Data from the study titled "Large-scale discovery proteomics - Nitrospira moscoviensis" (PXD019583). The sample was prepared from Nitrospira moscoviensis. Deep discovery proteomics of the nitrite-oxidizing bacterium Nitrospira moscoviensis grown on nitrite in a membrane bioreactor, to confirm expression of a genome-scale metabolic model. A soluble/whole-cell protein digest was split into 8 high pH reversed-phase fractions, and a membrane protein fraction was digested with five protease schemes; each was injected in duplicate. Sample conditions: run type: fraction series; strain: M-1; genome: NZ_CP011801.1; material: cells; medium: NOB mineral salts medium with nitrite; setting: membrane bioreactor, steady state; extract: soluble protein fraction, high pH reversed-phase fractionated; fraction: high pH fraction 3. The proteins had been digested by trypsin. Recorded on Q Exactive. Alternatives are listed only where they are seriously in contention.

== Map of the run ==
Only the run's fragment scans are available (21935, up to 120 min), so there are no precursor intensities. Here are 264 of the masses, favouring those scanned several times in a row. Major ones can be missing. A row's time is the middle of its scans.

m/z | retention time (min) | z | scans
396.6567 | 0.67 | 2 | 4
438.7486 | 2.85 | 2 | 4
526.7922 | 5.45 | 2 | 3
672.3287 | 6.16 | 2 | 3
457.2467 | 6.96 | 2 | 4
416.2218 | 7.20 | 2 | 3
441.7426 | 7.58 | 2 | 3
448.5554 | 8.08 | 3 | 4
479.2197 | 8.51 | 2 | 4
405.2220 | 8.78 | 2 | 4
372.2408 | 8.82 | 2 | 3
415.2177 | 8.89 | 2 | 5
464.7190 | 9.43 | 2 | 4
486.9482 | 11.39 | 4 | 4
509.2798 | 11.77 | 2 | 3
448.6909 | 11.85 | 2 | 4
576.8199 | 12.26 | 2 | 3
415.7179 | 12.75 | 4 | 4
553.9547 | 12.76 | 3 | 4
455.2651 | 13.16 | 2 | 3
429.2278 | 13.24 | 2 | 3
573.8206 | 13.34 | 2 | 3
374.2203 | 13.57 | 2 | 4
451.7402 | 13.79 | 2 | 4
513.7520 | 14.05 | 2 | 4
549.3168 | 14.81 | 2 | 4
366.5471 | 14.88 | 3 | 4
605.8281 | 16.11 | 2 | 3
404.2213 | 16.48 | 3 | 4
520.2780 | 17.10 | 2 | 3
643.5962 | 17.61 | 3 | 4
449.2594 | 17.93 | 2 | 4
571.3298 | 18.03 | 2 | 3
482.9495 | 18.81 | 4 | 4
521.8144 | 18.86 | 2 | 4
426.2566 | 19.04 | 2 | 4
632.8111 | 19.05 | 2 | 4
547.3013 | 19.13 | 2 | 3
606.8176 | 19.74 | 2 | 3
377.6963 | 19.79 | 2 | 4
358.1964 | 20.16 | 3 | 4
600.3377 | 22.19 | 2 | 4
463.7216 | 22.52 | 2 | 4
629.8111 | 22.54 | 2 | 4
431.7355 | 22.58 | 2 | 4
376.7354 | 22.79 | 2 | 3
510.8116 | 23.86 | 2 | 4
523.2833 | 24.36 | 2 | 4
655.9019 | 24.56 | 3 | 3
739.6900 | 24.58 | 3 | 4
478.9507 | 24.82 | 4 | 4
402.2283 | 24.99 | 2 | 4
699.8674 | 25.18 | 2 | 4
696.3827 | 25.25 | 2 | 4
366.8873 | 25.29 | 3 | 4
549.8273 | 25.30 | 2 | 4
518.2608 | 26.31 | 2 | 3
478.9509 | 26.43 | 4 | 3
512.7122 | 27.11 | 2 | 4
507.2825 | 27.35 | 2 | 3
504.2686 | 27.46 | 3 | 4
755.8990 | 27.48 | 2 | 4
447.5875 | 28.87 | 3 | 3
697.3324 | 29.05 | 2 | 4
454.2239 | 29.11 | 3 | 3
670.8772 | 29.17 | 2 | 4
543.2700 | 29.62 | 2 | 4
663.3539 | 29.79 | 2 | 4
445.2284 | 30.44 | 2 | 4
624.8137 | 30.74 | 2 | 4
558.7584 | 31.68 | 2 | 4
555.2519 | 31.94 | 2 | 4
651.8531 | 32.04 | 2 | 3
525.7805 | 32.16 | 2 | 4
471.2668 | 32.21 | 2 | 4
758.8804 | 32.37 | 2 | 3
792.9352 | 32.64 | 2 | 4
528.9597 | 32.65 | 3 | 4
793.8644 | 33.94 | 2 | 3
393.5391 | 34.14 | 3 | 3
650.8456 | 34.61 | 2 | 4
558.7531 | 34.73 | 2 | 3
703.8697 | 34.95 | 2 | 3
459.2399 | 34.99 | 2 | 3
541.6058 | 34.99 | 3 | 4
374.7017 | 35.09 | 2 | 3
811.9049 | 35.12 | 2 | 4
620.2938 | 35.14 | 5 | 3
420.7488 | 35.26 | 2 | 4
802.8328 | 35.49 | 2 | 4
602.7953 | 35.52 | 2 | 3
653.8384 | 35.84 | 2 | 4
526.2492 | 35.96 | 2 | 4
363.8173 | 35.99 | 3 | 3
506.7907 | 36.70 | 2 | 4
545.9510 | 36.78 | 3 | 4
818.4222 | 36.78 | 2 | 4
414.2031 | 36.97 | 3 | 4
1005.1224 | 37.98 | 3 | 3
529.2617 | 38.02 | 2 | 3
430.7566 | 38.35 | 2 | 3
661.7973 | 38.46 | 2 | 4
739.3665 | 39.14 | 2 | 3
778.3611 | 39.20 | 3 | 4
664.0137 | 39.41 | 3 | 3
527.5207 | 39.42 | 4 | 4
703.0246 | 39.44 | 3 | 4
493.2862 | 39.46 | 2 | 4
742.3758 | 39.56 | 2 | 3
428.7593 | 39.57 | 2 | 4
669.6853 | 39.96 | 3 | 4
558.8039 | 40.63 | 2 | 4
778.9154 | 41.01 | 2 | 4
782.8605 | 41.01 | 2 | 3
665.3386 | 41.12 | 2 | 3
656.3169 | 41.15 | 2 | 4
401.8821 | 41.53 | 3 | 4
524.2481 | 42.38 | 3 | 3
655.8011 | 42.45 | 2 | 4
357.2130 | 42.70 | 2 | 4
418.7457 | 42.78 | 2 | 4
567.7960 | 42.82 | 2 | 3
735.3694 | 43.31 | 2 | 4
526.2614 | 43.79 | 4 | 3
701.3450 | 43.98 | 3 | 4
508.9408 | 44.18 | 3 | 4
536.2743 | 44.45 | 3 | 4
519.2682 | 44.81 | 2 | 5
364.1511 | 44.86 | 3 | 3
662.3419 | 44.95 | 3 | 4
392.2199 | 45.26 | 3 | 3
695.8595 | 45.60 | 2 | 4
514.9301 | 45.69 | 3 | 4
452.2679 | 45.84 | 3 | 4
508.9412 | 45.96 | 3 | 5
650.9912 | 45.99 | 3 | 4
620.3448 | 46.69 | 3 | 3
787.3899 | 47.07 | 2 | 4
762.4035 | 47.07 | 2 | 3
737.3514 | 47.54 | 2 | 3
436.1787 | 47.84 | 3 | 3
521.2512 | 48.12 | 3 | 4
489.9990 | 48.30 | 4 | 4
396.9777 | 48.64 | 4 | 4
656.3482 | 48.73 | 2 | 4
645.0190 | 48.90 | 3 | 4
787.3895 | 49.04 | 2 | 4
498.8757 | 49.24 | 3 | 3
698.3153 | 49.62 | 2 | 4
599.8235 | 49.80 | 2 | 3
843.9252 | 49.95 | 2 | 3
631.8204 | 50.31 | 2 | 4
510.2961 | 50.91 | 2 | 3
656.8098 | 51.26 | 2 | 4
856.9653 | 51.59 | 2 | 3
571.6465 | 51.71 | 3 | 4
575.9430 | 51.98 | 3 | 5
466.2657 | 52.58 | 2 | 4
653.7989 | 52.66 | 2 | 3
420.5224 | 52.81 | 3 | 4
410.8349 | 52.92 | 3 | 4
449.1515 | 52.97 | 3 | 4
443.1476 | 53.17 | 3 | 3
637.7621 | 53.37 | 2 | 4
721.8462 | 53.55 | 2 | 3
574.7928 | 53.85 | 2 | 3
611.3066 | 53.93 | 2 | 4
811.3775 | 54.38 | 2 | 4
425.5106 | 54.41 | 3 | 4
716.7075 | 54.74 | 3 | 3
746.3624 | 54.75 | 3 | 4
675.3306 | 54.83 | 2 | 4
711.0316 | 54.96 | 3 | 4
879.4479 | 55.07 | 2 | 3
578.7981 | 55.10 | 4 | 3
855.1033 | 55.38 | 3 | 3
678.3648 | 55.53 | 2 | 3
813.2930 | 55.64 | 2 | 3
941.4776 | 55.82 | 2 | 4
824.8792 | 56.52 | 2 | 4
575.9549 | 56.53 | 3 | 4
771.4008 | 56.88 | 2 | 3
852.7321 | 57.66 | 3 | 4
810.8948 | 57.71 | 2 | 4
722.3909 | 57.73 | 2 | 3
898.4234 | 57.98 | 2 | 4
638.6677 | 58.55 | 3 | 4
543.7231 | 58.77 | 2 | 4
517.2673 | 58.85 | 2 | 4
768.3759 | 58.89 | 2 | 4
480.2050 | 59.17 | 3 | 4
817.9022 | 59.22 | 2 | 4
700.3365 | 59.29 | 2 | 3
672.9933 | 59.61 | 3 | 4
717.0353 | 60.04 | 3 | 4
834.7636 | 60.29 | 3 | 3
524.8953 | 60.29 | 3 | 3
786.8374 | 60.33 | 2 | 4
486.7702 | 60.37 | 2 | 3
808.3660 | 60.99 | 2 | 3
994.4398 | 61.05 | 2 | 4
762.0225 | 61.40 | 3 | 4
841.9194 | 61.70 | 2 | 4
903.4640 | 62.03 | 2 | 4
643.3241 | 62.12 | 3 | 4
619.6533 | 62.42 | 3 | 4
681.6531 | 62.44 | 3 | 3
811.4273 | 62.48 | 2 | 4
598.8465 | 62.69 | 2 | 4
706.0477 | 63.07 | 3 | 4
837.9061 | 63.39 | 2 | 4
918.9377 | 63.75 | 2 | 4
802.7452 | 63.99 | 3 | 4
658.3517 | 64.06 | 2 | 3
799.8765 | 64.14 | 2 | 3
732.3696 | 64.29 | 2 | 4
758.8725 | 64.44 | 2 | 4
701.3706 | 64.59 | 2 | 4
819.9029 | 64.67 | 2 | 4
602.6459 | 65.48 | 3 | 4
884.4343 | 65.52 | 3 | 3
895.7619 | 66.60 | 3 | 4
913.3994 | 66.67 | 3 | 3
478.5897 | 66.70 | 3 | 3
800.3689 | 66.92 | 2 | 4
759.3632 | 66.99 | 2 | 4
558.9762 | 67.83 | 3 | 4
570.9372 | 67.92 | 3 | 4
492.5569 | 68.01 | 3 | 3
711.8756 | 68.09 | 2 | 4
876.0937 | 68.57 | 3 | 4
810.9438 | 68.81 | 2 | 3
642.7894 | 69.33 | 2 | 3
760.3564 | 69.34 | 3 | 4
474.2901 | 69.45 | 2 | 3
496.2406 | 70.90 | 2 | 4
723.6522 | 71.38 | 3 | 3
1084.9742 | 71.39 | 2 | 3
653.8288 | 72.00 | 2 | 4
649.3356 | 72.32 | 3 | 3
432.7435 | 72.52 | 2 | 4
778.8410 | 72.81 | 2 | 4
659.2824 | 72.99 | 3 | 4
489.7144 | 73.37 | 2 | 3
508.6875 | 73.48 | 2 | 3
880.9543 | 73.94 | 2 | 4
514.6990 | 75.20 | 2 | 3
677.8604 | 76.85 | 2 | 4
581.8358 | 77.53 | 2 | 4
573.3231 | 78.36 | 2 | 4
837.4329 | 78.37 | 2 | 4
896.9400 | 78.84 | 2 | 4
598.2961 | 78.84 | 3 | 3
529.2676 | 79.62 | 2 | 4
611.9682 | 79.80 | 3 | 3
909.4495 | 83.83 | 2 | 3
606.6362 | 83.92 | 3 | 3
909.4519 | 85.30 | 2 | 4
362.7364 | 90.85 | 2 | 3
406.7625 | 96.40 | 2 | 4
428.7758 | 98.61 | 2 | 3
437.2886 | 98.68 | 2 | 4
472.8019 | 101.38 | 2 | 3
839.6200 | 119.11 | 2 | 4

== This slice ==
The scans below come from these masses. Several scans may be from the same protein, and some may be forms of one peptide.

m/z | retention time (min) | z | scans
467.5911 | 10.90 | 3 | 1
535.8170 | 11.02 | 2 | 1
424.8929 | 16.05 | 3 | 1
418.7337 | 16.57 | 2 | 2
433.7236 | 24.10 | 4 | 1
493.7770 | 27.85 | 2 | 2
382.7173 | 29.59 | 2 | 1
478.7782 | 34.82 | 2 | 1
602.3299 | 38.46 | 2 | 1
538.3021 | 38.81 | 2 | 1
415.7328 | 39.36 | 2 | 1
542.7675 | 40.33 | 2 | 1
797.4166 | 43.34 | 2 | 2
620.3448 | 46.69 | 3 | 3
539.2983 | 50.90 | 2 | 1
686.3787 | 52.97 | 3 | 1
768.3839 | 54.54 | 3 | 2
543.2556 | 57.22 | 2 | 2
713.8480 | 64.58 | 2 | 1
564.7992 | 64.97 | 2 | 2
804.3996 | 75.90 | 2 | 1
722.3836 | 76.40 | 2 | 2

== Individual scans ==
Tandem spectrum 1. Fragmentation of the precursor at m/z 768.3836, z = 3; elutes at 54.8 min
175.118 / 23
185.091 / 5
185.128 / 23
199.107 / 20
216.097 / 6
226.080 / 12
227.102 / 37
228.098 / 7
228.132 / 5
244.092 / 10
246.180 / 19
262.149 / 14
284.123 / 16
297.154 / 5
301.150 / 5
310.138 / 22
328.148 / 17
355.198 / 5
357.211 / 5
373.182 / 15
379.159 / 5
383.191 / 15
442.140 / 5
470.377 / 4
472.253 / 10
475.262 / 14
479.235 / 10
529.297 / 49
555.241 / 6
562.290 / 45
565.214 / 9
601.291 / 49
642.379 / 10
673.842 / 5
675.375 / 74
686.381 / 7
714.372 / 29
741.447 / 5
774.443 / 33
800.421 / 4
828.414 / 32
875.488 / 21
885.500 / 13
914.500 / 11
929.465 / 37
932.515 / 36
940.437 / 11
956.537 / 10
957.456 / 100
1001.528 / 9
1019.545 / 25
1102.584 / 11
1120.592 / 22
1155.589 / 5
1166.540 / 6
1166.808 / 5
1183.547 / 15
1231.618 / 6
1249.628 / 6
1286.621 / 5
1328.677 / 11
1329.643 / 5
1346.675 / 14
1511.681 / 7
Interpreted peaks: y1 at 175.118; int. EP-CO at 199.107; int. NE-CO at 216.097; int. NE-H2O at 226.080; int. EP at 227.102; int. IN at 228.132; int. NE at 244.092; y2 at 262.149; b5^2 at 301.150; int. PET-H2O at 310.138; int. PET at 328.148; b3 at 373.182; b4 at 472.253; y4 at 475.262; b8^2 at 479.235; y5 at 562.290; b5 at 601.291; y13^2 at 673.842; y6 at 675.375; a6 at 686.381; b6 at 714.372; y7 at 774.443; a7 at 800.421; b7 at 828.414; y8 at 875.488; y9-H2O at 914.500; a8 at 929.465; y9 at 932.515; b8-NH3 at 940.437; b8 at 957.456; y10-H2O at 1001.528; y10 at 1019.545; y11-H2O at 1102.584; y11 at 1120.592; b10-NH3 at 1166.540; b10 at 1183.547; y12-H2O at 1231.618; y12 at 1249.628; y13-H2O at 1328.677; y13-NH3 at 1329.643; y13 at 1346.675; b14-H2O at 1511.681
Matches:
- RTDVEINEPETSGTVLSNVSR (0.99)
Source protein: IPT/TIG domain-containing protein (NITMOv2_2480, A0A0K2GD69)

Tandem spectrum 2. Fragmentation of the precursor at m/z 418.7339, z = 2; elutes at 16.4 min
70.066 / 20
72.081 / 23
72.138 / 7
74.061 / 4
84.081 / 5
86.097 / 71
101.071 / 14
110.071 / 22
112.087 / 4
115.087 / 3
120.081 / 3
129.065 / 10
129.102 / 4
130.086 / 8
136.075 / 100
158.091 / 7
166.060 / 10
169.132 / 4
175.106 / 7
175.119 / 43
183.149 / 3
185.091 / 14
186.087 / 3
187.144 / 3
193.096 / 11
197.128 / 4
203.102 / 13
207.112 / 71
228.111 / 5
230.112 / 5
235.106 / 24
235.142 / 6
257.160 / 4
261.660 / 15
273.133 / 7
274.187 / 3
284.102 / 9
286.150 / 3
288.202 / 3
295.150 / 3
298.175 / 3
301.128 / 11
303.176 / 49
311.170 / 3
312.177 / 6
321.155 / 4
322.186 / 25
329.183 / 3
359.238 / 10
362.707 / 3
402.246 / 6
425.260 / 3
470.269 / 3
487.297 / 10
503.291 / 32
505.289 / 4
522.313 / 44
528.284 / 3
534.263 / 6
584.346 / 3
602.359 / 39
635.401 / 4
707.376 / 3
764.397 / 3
Interpreted peaks: imm V at 72.081; imm T at 74.061; imm Q at 101.071; imm R-NH3 at 112.087; imm Y at 136.075; y1-NH3 at 158.091; y1 at 175.119; a2 at 207.112; int. TQ at 230.112; b2 at 235.106; y2-NH3 at 257.160; y2 at 274.187; int. VTQ-H2O at 311.170; int. VTQ at 329.183; y3 at 402.246; y4 at 503.291; y5-H2O at 584.346; y5 at 602.359
Matches:
- AYVTQVR (0.99)
Source protein: Glutamyl-tRNA(Gln) amidotransferase subunit A (gatA, A0A0K2GG32)

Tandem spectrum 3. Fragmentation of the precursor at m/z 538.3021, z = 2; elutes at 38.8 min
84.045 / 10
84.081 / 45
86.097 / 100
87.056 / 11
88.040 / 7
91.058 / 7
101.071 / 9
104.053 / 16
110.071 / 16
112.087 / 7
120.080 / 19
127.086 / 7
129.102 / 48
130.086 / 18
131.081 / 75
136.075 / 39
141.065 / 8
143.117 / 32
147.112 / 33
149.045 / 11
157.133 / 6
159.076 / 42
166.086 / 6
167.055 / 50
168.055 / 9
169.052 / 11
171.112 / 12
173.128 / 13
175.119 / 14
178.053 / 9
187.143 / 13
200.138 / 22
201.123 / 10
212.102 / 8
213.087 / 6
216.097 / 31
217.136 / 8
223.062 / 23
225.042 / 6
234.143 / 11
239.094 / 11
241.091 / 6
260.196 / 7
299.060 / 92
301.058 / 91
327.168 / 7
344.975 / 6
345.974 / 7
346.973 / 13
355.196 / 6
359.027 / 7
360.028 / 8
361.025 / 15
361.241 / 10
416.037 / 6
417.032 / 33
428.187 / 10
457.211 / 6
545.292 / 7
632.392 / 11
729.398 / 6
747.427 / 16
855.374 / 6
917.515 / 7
Interpreted peaks: imm K-NH3 at 84.081; imm L/I at 86.097; imm D at 88.040; y1-H2O at 129.102; y1-NH3 at 130.086; a2 at 131.081; b2-H2O at 141.065; y1 at 147.112; b2 at 159.076; b3 at 216.097; y2 at 260.196; y3 at 361.241; y6 at 632.392; y7 at 747.427; y9 at 917.515
Matches:
- SAGLDATVTIK (0.99)
Source protein: IPT/TIG domain-containing protein (NITMOv2_2480, A0A0K2GD69)

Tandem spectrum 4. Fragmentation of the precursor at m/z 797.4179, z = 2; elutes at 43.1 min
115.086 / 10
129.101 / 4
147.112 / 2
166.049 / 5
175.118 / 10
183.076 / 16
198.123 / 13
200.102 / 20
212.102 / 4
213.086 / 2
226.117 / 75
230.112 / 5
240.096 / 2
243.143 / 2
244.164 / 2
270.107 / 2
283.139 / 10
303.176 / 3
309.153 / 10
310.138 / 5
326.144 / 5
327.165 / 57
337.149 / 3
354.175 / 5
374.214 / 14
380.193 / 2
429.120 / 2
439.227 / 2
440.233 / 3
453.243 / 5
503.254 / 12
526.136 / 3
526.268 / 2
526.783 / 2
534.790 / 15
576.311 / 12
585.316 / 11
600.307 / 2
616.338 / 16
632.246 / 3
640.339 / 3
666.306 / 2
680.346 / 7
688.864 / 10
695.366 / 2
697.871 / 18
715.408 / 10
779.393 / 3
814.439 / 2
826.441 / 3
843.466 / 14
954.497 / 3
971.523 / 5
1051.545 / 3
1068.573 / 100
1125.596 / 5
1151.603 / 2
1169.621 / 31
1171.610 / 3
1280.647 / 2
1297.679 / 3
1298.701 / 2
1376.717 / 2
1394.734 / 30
Interpreted peaks: y1 at 175.118; b2-NH3 at 183.076; int. QP-CO at 198.123; b2 at 200.102; int. QT-H2O at 212.102; int. QP at 226.117; int. QT at 230.112; y2 at 303.176; int. PQT-H2O at 309.153; int. PQT at 327.165; int. QPQ at 354.175; y3 at 374.214; int. PQQV at 453.243; y4 at 503.254; y9^2 at 534.790; y10-H2O^2 at 576.311; y10^2 at 585.316; y5 at 616.338; y11-H2O^2 at 640.339; y12-H2O^2 at 688.864; int. PQQVIE at 695.366; y12^2 at 697.871; y6 at 715.408; y7-NH3 at 826.441; y7 at 843.466; y8-NH3 at 954.497; y8 at 971.523; y9-NH3 at 1051.545; y9 at 1068.573; y10-H2O at 1151.603; y10 at 1169.621; y11-NH3 at 1280.647; y11 at 1297.679; y12-H2O at 1376.717; y12 at 1394.734
Matches:
- AQPQTPQQVIEAQR (0.99)
Source protein: Putative Ubiquinone/menaquinone biosynthesis methyltransferase UbiE (NITMOv2_4119, A0A0K2GHU6)

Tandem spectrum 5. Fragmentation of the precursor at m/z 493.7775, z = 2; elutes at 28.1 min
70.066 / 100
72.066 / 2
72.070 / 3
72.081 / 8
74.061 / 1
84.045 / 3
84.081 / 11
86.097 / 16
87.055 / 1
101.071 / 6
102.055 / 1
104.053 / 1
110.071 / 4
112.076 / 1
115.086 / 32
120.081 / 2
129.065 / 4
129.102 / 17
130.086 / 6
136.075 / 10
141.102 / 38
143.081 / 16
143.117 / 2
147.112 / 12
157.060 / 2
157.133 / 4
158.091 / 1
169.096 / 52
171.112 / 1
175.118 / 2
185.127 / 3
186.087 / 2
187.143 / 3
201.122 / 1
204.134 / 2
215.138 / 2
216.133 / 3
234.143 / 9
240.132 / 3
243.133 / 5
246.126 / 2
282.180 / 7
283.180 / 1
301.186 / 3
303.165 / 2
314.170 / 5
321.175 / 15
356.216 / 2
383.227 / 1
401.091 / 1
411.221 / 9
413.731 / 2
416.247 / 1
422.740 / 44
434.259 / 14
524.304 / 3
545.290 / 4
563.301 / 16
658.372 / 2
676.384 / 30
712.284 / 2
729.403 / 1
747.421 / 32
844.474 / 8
Interpreted peaks: imm P at 70.066; imm E-H2O at 84.045; imm K-NH3 at 84.081; imm L/I at 86.097; imm E at 102.055; a2 at 115.086; y1-H2O at 129.102; y1-NH3 at 130.086; int. AP-CO at 141.102; b2 at 143.081; y1 at 147.112; int. AI-CO at 157.133; int. AP at 169.096; int. AI at 185.127; int. LS at 201.122; int. IE-CO at 215.138; y2-H2O at 216.133; y2 at 234.143; b3 at 240.132; int. IE at 243.133; int. PAI at 282.180; y3-H2O at 303.165; int. AIE at 314.170; y3 at 321.175; int. IEL at 356.216; int. PAIE at 411.221; y8-H2O^2 at 413.731; y4-H2O at 416.247; y8^2 at 422.740; y4 at 434.259; int. PAIEL at 524.304; y5-H2O at 545.290; y5 at 563.301; y6-H2O at 658.372; y6 at 676.384; y7 at 747.421; y8 at 844.474
Matches:
- AAPAIELSSK (0.99)
Source protein: IPT/TIG domain-containing protein (NITMOv2_2480, A0A0K2GD69)

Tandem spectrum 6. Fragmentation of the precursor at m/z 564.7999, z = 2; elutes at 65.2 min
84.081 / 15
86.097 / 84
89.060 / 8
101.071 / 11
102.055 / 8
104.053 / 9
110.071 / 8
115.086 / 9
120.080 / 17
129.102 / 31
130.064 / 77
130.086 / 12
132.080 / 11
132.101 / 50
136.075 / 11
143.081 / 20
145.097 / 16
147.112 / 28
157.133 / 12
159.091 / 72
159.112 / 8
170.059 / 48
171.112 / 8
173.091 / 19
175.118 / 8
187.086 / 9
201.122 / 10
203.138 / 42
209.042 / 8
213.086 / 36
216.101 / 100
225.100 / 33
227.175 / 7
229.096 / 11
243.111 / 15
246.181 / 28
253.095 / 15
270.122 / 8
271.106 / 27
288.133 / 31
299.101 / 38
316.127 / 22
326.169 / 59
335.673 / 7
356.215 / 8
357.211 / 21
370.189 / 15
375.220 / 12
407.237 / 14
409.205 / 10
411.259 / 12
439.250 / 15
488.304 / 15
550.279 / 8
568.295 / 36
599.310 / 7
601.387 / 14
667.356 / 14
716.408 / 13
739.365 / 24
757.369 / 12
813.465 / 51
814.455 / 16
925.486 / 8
Interpreted peaks: imm K-NH3 at 84.081; imm L/I at 86.097; imm E at 102.055; y1-H2O at 129.102; y1-NH3 at 130.086; y1 at 147.112; imm W at 159.091; y2 at 246.181; a2 at 288.133; b2 at 316.127; int. PDL at 326.169; int. LIE at 356.215; y3-H2O at 357.211; y3 at 375.220; y7^2 at 407.237; int. PDLI at 439.250; y4 at 488.304; int. PDLIE at 568.295; y5 at 601.387; y6 at 716.408; y7 at 813.465; y8-NH3 at 925.486
Matches:
- WEPDLIEVK (0.99)
Source protein: IPT/TIG domain-containing protein (NITMOv2_2480, A0A0K2GD69)

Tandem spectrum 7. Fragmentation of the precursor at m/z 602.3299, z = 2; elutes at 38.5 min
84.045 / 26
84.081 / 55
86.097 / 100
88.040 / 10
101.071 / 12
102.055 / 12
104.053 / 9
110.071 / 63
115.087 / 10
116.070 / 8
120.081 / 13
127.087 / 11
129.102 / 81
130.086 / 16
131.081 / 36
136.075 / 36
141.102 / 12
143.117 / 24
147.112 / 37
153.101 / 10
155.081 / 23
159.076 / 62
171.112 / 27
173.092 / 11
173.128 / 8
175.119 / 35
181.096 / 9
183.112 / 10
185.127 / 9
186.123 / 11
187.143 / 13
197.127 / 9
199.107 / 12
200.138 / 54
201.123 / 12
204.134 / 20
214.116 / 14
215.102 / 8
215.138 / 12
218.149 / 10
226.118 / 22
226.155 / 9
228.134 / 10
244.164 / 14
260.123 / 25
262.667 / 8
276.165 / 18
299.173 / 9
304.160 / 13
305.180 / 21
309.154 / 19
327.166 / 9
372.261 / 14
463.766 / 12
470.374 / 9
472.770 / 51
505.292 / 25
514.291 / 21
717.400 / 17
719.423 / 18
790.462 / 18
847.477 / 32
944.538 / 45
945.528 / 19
Interpreted peaks: imm K-NH3 at 84.081; imm L/I at 86.097; y1-H2O at 129.102; y1-NH3 at 130.086; a2 at 131.081; y1 at 147.112; b2 at 159.076; y2-H2O at 186.123; y2 at 204.134; int. PGA at 226.118; b3 at 260.123; y3 at 305.180; int. ATPG at 327.166; y10-H2O^2 at 463.766; y10^2 at 472.770; y5 at 505.292; y11-H2O^2 at 514.291; y7 at 719.423; y8 at 790.462; y9 at 847.477; y10 at 944.538
Matches:
- SATPGATLSLTGK (0.99)
Source protein: IPT/TIG domain-containing protein (NITMOv2_2480, A0A0K2GD69)

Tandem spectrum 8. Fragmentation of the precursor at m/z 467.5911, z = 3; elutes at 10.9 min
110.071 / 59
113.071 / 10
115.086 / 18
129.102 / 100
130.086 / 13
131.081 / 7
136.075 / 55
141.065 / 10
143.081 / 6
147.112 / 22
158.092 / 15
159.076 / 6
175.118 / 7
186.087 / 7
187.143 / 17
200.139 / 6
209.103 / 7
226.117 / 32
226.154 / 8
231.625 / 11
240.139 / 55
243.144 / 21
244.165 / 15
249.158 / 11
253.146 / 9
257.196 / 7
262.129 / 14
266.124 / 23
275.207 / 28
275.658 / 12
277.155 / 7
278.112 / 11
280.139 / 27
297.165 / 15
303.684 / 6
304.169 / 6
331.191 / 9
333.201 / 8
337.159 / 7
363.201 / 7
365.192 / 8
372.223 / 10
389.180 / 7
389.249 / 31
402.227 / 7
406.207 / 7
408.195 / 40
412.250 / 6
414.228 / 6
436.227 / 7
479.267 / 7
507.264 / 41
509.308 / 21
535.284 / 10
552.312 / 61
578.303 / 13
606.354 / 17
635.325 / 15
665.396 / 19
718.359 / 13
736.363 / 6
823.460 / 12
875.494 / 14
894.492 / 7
Interpreted peaks: imm H at 110.071; a2 at 115.086; y1-H2O at 129.102; y1-NH3 at 130.086; int. GT-CO at 131.081; imm Y at 136.075; int. GT-H2O at 141.065; b2 at 143.081; y1 at 147.112; int. GT at 159.076; int. AH at 209.103; int. NK at 243.144; int. LY-CO at 249.158; y2-H2O at 257.196; b3-H2O at 262.129; int. HQ at 266.124; y2 at 275.207; int. LY at 277.155; int. YN at 278.112; b3 at 280.139; y5^2 at 333.201; int. AHQ at 337.159; int. HQV at 365.192; y3-NH3 at 372.223; y3 at 389.249; int. YNK at 406.207; b4 at 408.195; int. AHQV at 436.227; a5 at 479.267; b5 at 507.264; y4-NH3 at 535.284; y4 at 552.312; b6 at 578.303; b7 at 635.325; y5 at 665.396; b8-H2O at 718.359; y7 at 823.460
Matches:
- AAHQVAGTLYNKK (0.99)
Source protein: D-3-phosphoglycerate dehydrogenase (serA, A0A0K2GHQ9)

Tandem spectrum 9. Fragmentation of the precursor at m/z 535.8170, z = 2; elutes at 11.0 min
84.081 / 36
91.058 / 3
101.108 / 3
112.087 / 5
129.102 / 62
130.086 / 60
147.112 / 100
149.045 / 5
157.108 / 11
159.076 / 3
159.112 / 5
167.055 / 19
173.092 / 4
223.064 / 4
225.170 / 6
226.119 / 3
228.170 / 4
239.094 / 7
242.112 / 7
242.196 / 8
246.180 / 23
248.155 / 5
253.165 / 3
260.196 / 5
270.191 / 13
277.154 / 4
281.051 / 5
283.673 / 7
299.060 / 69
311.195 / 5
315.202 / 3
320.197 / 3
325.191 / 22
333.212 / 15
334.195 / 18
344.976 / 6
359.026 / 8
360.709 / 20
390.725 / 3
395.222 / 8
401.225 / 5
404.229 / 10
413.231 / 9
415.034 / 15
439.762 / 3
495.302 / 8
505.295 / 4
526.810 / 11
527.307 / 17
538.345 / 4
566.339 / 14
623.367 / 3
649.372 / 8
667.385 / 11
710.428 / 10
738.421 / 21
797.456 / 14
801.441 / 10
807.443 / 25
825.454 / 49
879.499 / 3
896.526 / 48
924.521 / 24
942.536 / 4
Interpreted peaks: imm K-NH3 at 84.081; imm K at 101.108; imm R-NH3 at 112.087; y1-H2O at 129.102; y1-NH3 at 130.086; y1 at 147.112; int. AS at 159.076; int. AT at 173.092; int. PQ at 226.119; y2-H2O at 228.170; a2 at 242.196; y2 at 246.180; b2-NH3 at 253.165; b2 at 270.191; b5^2 at 283.673; y3-H2O at 315.202; b6-H2O^2 at 325.191; y3 at 333.212; b6^2 at 334.195; b7-H2O^2 at 360.709; y8^2 at 401.225; b8-H2O^2 at 404.229; b8^2 at 413.231; b4 at 495.302; y5 at 505.295; precursor-H2O^2 at 526.810; precursor-NH3^2 at 527.307; a5 at 538.345; b5 at 566.339; b6-H2O at 649.372; b6 at 667.385; a7 at 710.428; b7 at 738.421; a8 at 797.456; y8 at 801.441; b8-H2O at 807.443; b8 at 825.454; a9 at 896.526; b9 at 924.521
Matches:
- RIPQATASVK (0.99)
Source protein: D-3-phosphoglycerate dehydrogenase (serA, A0A0K2GHQ9)

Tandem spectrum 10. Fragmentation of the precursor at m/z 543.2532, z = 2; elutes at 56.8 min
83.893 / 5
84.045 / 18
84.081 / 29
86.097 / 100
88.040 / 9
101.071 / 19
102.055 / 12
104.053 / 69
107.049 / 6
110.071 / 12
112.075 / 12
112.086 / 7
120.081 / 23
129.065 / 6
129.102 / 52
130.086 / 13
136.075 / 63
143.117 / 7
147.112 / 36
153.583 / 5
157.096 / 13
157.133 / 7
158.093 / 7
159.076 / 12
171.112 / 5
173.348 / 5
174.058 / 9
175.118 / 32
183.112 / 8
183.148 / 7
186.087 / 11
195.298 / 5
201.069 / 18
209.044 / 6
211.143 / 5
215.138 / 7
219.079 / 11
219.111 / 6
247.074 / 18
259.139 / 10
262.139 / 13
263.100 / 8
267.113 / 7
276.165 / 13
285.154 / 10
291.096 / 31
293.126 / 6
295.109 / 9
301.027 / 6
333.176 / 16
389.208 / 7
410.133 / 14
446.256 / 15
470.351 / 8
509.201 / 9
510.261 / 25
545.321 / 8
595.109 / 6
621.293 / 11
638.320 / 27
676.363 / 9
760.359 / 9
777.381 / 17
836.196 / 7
Interpreted peaks: imm K-NH3 at 84.081; imm L/I at 86.097; imm D at 88.040; imm M at 104.053; y1-H2O at 129.102; y1-NH3 at 130.086; imm Y at 136.075; y1 at 147.112; a2 at 219.079; b2 at 247.074; y2 at 262.139; y3 at 333.176; b3 at 410.133; y4 at 446.256; int. DYMV at 509.201; y5 at 545.321; y6 at 676.363
Matches:
- MDYMVLADK (0.99)
Source protein: Biotin synthase (bioB, A0A0K2GA04)

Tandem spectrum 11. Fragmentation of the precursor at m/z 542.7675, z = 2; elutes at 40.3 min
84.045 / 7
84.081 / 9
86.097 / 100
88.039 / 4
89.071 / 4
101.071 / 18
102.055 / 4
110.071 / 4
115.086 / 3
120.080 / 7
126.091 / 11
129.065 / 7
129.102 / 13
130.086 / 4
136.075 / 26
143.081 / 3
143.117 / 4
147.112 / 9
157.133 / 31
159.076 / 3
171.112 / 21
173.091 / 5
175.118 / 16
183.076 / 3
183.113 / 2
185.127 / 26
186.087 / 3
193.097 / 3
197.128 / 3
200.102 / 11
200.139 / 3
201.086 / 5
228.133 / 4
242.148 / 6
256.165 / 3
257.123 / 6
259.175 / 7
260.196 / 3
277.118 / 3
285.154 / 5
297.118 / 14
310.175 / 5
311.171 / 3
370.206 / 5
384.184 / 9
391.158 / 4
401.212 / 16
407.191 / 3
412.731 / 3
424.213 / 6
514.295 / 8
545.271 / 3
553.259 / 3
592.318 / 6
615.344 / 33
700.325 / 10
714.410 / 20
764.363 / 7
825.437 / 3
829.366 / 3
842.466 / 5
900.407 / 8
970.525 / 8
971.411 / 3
Interpreted peaks: imm E-H2O at 84.045; imm K-NH3 at 84.081; imm L/I at 86.097; imm E at 102.055; int. AA-CO at 115.086; imm F at 120.080; y1-H2O at 129.102; y1-NH3 at 130.086; imm Y at 136.075; int. AA at 143.081; y1 at 147.112; a2 at 157.133; int. AE-CO at 173.091; int. AE-H2O at 183.076; b2 at 185.127; int. AE at 201.086; b3 at 256.165; int. EF at 277.118; y2 at 310.175; int. FEN at 391.158; y3-NH3 at 407.191; y3 at 424.213; y4 at 553.259; y5 at 700.325; y6 at 829.366; y7 at 900.407
Matches:
- LAAEFENYK (0.99)
Source protein: Protein GrpE (grpE, A0A0K2GD65)
Another precursor seems to contribute: LGAQVTLPER, charge 2, m/z 542.31; its peaks: b2 at 171.112; y1 at 175.118; b3 at 242.148; b4 at 370.206; y3 at 401.212; y4 at 514.295; y5 at 615.344; y6 at 714.410; y7 at 842.466; y9 at 970.525

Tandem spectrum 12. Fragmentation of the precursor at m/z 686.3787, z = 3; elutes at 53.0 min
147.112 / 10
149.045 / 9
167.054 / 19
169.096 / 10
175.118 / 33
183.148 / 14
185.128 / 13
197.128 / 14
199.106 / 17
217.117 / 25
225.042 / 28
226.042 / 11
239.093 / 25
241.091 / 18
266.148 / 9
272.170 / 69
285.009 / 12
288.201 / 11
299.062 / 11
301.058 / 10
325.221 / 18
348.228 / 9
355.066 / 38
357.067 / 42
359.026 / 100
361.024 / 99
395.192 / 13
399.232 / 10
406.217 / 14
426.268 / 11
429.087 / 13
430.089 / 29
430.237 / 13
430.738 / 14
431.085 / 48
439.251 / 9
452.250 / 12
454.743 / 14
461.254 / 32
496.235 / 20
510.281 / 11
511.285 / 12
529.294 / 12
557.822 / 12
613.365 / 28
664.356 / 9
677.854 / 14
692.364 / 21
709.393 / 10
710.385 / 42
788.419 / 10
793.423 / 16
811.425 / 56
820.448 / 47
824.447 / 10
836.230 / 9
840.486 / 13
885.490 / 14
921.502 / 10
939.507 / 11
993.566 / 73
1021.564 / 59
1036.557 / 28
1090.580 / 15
Interpreted peaks: y2-H2O at 199.106; y2 at 217.117; int. PPA at 266.148; int. PVK at 325.221; int. PPAE at 395.192; b3 at 399.232; b7^2 at 406.217; y4-H2O at 426.268; b8^2 at 454.743; y9-H2O^2 at 461.254; int. PPAET at 496.235; b9^2 at 511.285; b6-H2O at 692.364; b6 at 710.385; b7-H2O at 793.423; b7 at 811.425; y8-H2O at 824.447; y9-H2O at 921.502; y9 at 939.507; a9 at 993.566; b9 at 1021.564; y10 at 1036.557
Matches:
- LERPVDTPLPPAETPVKTP (0.90)
Source protein: Putative general secretion pathway protein D (NITMOv2_4575, A0A0K2GJ26)

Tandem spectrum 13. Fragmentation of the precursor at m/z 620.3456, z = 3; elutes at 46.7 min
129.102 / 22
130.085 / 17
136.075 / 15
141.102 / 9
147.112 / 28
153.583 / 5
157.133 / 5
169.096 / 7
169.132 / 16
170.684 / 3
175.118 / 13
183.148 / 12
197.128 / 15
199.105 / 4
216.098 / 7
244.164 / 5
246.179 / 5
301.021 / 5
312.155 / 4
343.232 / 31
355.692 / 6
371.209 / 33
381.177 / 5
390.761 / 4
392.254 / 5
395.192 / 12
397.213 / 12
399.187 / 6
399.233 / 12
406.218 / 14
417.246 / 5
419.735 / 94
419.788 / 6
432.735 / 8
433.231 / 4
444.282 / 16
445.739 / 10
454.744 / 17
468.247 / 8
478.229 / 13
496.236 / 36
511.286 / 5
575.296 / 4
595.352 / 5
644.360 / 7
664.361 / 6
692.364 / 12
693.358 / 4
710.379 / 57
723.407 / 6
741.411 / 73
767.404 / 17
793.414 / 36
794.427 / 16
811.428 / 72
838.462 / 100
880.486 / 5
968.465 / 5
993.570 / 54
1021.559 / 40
Against scan 12, the neutral mass is about 198.10 Da lighter. The peaks in common include that scan's b3, b6, b7, b7^2, b8^2, b9 and b9^2. Shifted by that mass: scan 12's y9 to 741.411 (y7 here), y10 to 838.462 (y8 here).
Interpreted peaks: y1-H2O at 129.102; y1-NH3 at 130.085; int. PA-CO at 141.102; y1 at 147.112; int. PA at 169.096; int. PV-CO at 169.132; int. PV at 197.128; int. TP at 199.105; y2 at 246.179; int. PVD at 312.155; y3 at 343.232; b6^2 at 355.692; y7^2 at 371.209; int. PPAE at 395.192; b7-H2O^2 at 397.213; int. PAET at 399.187; b3 at 399.233; b7^2 at 406.218; y8^2 at 419.735; y4 at 444.282; b8-H2O^2 at 445.739; b8^2 at 454.744; int. PPAET at 496.236; b9^2 at 511.286; b5 at 595.352; y6 at 644.360; b6-H2O at 692.364; b6-NH3 at 693.358; b6 at 710.379; y7-H2O at 723.407; y7 at 741.411; b7-H2O at 793.414; b7 at 811.428; y8 at 838.462; a9 at 993.570; b9 at 1021.559
Matches:
- LERPVDTPLPPAETPVK (0.99)
Source protein: Putative general secretion pathway protein D (NITMOv2_4575, A0A0K2GJ26)

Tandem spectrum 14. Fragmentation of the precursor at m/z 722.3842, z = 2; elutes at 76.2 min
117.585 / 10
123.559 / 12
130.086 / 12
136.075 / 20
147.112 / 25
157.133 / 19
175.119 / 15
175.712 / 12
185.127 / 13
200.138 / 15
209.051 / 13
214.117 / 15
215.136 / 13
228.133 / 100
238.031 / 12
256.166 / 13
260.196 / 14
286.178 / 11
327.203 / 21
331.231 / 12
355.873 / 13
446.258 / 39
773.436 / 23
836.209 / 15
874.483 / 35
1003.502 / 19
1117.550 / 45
Interpreted peaks: y1-NH3 at 130.086; y1 at 147.112; int. AL-CO at 157.133; int. AL at 185.127; a3 at 200.138; int. VN at 214.117; b3 at 228.133; y2 at 260.196; b4 at 327.203; y3 at 331.231; y4 at 446.258; y7 at 773.436; y8 at 874.483
Matches:
- GGIVNETDLVDALK (0.99)
Source protein: D-3-phosphoglycerate dehydrogenase (serA, A0A0K2GHQ9)

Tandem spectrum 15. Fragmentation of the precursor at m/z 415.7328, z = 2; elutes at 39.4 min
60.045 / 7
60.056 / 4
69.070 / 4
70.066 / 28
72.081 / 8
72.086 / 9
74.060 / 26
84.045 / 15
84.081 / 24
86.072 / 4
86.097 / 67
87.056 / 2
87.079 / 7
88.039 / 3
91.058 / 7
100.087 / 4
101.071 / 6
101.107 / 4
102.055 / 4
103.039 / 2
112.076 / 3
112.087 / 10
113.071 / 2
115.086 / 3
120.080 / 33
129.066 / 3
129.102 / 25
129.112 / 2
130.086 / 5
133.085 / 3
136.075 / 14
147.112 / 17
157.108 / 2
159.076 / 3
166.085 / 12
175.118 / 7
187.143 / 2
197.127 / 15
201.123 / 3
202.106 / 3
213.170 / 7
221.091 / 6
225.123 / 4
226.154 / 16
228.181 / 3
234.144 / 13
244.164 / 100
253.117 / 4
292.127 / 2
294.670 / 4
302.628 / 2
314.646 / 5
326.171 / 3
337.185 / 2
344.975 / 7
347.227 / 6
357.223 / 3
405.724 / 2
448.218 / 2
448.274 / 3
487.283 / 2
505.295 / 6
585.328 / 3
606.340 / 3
Interpreted peaks: imm S at 60.045; imm T at 74.060; a1 at 84.045; imm K-NH3 at 84.081; imm L/I at 86.097; imm Q at 101.071; imm K at 101.107; y1-H2O at 129.102; y1-NH3 at 130.086; y1 at 147.112; a2 at 197.127; b2 at 225.123; y2 at 234.144; y6-H2O^2 at 294.670; b3 at 326.171; y3 at 347.227; y4 at 448.274; y5-H2O at 487.283; y5 at 505.295; y6 at 606.340
Matches:
- [-17.0265]-QLTGTLSK (0.99)
Source protein: Protein GrpE (grpE, A0A0K2GD65)

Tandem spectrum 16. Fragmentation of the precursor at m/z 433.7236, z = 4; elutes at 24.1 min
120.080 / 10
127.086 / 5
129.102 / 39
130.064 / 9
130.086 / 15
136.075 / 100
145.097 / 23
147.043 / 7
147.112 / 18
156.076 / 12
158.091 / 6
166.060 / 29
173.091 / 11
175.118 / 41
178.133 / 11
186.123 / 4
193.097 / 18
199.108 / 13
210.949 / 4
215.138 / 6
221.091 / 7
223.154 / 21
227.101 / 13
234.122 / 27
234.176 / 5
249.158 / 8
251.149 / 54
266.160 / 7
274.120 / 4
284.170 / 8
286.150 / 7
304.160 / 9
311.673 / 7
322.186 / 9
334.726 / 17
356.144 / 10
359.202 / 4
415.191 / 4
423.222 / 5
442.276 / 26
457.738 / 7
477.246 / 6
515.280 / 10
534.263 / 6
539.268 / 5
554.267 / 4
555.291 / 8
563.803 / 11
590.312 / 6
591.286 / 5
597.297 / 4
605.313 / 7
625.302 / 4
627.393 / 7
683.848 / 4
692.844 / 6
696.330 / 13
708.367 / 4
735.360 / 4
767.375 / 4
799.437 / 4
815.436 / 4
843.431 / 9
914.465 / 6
Interpreted peaks: y1-H2O at 129.102; y1-NH3 at 130.086; imm Y at 136.075; y1 at 147.112; a2 at 223.154; b2 at 251.149; y2-H2O at 266.160; y2 at 284.170; int. PEE at 356.144; y7-H2O^2 at 457.738; b4 at 477.246; y8^2 at 515.280; b9-H2O^2 at 534.263; y9-NH3^2 at 555.291; y9^2 at 563.803; y11^2 at 692.844
Matches:
- LHPEEPPRESYLHK (0.99)
Source protein: Pyruvate dehydrogenase E1 component (pdhA, A0A0K2GIK6)
Another precursor seems to contribute: YGYDGDGKPAVR, charge 3, m/z 433.21; its peaks: y1 at 175.118; b2 at 221.091; y4 at 442.276; y6 at 627.393; y8 at 799.437; y9 at 914.465

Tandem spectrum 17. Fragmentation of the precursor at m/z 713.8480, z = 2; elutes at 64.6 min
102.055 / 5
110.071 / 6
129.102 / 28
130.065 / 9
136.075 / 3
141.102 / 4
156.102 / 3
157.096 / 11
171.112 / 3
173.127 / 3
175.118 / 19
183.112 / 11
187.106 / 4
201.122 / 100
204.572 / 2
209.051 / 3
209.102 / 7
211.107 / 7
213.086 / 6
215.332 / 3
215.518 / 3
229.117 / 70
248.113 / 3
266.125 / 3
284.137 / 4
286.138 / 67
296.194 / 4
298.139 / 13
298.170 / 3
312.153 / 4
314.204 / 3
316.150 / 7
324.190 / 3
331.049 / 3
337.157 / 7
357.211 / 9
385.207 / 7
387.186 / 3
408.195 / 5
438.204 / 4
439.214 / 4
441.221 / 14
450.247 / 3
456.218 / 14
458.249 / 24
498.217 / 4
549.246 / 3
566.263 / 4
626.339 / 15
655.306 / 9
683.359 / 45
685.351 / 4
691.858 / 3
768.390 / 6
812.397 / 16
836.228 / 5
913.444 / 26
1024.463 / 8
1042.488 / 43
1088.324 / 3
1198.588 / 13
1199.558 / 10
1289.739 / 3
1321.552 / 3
Interpreted peaks: imm E at 102.055; int. GV-CO at 129.102; int. GV at 157.096; int. LG at 171.112; y1 at 175.118; a2 at 201.122; b2-H2O at 211.107; b2 at 229.117; int. PW at 284.137; b3 at 286.138; a4 at 357.211; b4 at 385.207; int. GVET at 387.186; y3-NH3 at 441.221; y3 at 458.249; y5 at 626.339; y6 at 683.359; y7 at 812.397; y8 at 913.444; y9 at 1042.488; y11 at 1198.588
Matches:
- DLGVETEGPAPWR (0.99)
Source protein: Pyruvate dehydrogenase E1 component (pdhA, A0A0K2GIK6)

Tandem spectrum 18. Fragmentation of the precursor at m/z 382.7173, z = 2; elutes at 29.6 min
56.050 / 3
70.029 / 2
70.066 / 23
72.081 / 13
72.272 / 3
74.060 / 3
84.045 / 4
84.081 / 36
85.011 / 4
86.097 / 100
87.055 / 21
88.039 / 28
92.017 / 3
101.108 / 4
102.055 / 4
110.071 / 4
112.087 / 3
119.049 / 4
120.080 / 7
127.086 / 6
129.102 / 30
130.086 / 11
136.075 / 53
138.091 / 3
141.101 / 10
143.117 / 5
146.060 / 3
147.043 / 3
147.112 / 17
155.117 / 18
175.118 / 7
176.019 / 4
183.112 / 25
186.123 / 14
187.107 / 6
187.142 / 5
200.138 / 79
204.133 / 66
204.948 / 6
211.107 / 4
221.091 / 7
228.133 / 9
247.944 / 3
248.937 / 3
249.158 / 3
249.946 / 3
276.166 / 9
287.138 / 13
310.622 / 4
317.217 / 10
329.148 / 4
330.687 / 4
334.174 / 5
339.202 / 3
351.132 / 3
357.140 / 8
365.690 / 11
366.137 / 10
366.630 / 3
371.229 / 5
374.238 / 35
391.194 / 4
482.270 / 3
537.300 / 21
Interpreted peaks: imm K-NH3 at 84.081; imm L/I at 86.097; a1 at 87.055; imm K at 101.108; y1-H2O at 129.102; y1-NH3 at 130.086; imm Y at 136.075; y1 at 147.112; y2-H2O at 186.123; y2-NH3 at 187.107; a2 at 200.138; y2 at 204.133; b2-NH3 at 211.107; int. YG at 221.091; b2 at 228.133; y3 at 317.217; int. LYG at 334.174; y4 at 374.238; b3 at 391.194; y5 at 537.300
Matches:
- NLYGIGK (0.98)
Source protein: IPT/TIG domain-containing protein (NITMOv2_2480, A0A0K2GD69)

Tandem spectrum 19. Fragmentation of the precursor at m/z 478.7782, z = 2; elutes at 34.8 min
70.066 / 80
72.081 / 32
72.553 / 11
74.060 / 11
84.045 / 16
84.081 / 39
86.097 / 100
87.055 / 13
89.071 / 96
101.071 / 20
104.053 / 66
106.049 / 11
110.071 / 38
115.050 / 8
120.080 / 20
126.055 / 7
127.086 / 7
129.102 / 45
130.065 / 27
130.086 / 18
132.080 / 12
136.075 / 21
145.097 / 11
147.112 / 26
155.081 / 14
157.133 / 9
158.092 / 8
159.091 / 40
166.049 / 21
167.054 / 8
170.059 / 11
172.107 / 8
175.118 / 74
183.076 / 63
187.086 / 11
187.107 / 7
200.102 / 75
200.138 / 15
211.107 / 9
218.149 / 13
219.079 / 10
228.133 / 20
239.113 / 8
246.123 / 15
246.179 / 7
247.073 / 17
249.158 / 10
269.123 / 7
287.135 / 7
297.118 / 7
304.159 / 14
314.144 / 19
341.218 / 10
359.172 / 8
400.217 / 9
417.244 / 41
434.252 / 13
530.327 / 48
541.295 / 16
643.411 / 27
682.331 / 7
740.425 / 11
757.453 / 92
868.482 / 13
Interpreted peaks: imm E-H2O at 84.045; imm L/I at 86.097; imm N at 87.055; imm Q at 101.071; y1-NH3 at 158.092; a2 at 172.107; y1 at 175.118; b2-NH3 at 183.076; b2 at 200.102; int. NL-CO at 200.138; int. NL at 228.133; y2-NH3 at 287.135; b3-NH3 at 297.118; y2 at 304.159; b3 at 314.144; int. NLL at 341.218; y3-NH3 at 400.217; y3 at 417.244; y7-H2O^2 at 434.252; y4 at 530.327; y5 at 643.411; y6-NH3 at 740.425; y6 at 757.453; y7-NH3 at 868.482
Matches:
- AQNLLLER (0.99)
Source protein: Pyruvate dehydrogenase E1 component (pdhA, A0A0K2GIK6)

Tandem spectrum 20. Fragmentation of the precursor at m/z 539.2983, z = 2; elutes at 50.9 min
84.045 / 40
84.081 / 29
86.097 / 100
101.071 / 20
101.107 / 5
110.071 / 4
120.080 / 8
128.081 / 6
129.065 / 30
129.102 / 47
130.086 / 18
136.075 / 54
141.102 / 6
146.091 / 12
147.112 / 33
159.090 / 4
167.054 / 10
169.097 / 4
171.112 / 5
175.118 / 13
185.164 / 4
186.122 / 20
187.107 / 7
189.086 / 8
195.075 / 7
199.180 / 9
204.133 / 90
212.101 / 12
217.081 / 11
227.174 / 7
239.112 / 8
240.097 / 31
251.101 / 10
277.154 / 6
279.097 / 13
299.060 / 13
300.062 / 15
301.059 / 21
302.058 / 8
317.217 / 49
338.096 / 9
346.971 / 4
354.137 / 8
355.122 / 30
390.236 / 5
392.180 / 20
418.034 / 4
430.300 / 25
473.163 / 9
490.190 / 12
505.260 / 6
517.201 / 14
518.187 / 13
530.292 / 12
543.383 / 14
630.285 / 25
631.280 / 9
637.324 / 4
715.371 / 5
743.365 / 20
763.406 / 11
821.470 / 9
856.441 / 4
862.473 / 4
Interpreted peaks: imm Q-NH3 at 84.045; imm K-NH3 at 84.081; imm L/I at 86.097; a1 at 101.071; imm K at 101.107; y1-H2O at 129.102; y1-NH3 at 130.086; imm Y at 136.075; y1 at 147.112; int. LG at 171.112; y2-H2O at 186.122; y2-NH3 at 187.107; int. LL-CO at 199.180; y2 at 204.133; int. LL at 227.174; b2-H2O at 239.112; b2-NH3 at 240.097; int. DY-CO at 251.101; int. YL at 277.154; int. DY at 279.097; y3 at 317.217; b3-H2O at 354.137; b3-NH3 at 355.122; int. YLL at 390.236; int. DYL at 392.180; y4 at 430.300; int. DYLL at 505.260; b4-H2O at 517.201; b4-NH3 at 518.187; precursor-H2O^2 at 530.292; y5 at 543.383; b5-H2O at 630.285; b6-H2O at 743.365; y7 at 821.470
Matches:
- QQDYLLLGK (0.99)
Source protein: Glutamyl-tRNA(Gln) amidotransferase subunit A (gatA, A0A0K2GG32)

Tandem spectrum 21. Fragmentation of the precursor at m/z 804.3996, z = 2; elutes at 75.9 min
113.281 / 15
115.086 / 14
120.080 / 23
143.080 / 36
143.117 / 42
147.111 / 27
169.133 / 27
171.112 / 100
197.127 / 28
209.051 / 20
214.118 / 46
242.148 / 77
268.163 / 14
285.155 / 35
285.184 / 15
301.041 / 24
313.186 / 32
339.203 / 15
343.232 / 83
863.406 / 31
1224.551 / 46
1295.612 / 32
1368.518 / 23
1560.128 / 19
Interpreted peaks: int. AA-CO at 115.086; imm F at 120.080; int. AA at 143.080; a2 at 143.117; y1 at 147.111; int. PV-CO at 169.133; b2 at 171.112; int. PV at 197.127; int. AAA at 214.118; b3 at 242.148; int. AAAA at 285.155; b4 at 313.186; y3 at 343.232; y7 at 863.406; y10 at 1224.551; y11 at 1295.612
Matches:
- VAAAAFDVFDEEPVK (0.90)
Source protein: D-3-phosphoglycerate dehydrogenase (serA, A0A0K2GHQ9)

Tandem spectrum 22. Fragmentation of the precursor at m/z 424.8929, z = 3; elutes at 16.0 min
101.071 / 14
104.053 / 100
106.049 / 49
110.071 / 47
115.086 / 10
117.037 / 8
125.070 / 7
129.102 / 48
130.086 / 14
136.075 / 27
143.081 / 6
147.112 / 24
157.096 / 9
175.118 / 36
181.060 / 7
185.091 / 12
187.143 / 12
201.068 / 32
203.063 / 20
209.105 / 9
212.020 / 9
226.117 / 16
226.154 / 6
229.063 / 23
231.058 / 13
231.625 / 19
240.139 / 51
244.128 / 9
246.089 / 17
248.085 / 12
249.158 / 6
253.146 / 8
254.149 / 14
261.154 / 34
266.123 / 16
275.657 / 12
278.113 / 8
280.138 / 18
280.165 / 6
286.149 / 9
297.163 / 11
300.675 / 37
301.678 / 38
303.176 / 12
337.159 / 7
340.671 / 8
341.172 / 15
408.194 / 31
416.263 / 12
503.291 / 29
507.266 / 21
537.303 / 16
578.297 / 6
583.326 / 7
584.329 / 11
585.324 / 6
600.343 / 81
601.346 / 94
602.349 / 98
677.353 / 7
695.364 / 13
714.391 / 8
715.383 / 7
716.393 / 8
Relative to scan 8, this peptide measures about 128.09 Da lighter. The peaks in common include scan 8's b2, b3, b4, b5, b6 and y1. Shifted by that mass: scan 8's y3 to 261.154 (y2 here), y5 to 537.303 (y4 here), y7 to 695.364 (y6 here).
Interpreted peaks: imm Q at 101.071; imm H at 110.071; a2 at 115.086; b2-H2O at 125.070; y1-H2O at 129.102; y1-NH3 at 130.086; imm Y at 136.075; b2 at 143.081; y1 at 147.112; y2-NH3 at 244.128; y2 at 261.154; b3 at 280.138; int. AHQ at 337.159; b4 at 408.194; b5 at 507.266; y4 at 537.303; b6 at 578.297; y6-H2O at 677.353; y6 at 695.364
Matches:
- AAHQVAGTLYNK (0.99)
Source protein: D-3-phosphoglycerate dehydrogenase (serA, A0A0K2GHQ9)

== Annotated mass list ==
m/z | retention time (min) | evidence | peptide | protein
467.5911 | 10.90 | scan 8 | AAHQVAGTLYNKK | serA
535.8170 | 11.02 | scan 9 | RIPQATASVK | serA
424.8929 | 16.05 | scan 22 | AAHQVAGTLYNK | serA
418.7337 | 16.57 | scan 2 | AYVTQVR | gatA
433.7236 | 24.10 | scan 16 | LHPEEPPRESYLHK | pdhA
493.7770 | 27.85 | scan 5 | AAPAIELSSK | IPT/TIG domain-containing protein (A0A0K2GD69)
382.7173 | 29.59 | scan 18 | NLYGIGK | IPT/TIG domain-containing protein (A0A0K2GD69)
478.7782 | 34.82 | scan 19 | AQNLLLER | pdhA
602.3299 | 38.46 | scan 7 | SATPGATLSLTGK | IPT/TIG domain-containing protein (A0A0K2GD69)
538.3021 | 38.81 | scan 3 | SAGLDATVTIK | IPT/TIG domain-containing protein (A0A0K2GD69)
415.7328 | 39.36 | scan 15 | [-17.0265]-QLTGTLSK | grpE
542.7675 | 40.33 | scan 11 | LAAEFENYK | grpE
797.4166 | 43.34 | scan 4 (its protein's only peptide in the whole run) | AQPQTPQQVIEAQR | Putative Ubiquinone/menaquinone biosynthesis methyltransferase UbiE (A0A0K2GHU6) (rests on one peptide)
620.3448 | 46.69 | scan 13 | LERPVDTPLPPAETPVK | Putative general secretion pathway protein D (A0A0K2GJ26)
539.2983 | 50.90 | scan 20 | QQDYLLLGK | gatA
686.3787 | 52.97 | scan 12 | LERPVDTPLPPAETPVKTP | Putative general secretion pathway protein D (A0A0K2GJ26)
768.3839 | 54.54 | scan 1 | RTDVEINEPETSGTVLSNVSR | IPT/TIG domain-containing protein (A0A0K2GD69)
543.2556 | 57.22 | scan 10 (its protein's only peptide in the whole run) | MDYMVLADK | bioB (rests on one peptide)
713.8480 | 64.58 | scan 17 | DLGVETEGPAPWR | pdhA
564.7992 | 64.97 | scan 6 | WEPDLIEVK | IPT/TIG domain-containing protein (A0A0K2GD69)
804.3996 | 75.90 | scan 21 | VAAAAFDVFDEEPVK | serA
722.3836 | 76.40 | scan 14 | GGIVNETDLVDALK | serA

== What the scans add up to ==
- Scans 1, 3, 5, 6, 7 and 18: 6 peptides of IPT/TIG domain-containing protein (NITMOv2_2480, A0A0K2GD69). These scans cover residues 24-46, 71-79, 412-422, 448-468 and 496-502 of its 568 residues.
- Scans 2 and 20: 2 peptides of Glutamyl-tRNA(Gln) amidotransferase subunit A (gatA, A0A0K2GG32). These scans cover residues 42-48 and 113-121 of its 488 residues.
- Scans 8, 9, 14, 21 and 22: 5 peptides of D-3-phosphoglycerate dehydrogenase (serA, A0A0K2GHQ9). These scans cover residues 118-127, 235-248, 252-266 and 426-438 of its 531 residues.
- Scans 11 and 15: 2 peptides of Protein GrpE (grpE, A0A0K2GD65). These scans cover residues 64-72 and 127-134 of its 204 residues.
- Scans 12 and 13: 2 peptides of Putative general secretion pathway protein D (NITMOv2_4575, A0A0K2GJ26). These scans cover residues 549-567 of its 567 residues.
- Scans 16, 17 and 19: 3 peptides of Pyruvate dehydrogenase E1 component (pdhA, A0A0K2GIK6). These scans cover residues 746-753, 782-795 and 880-892 of its 893 residues.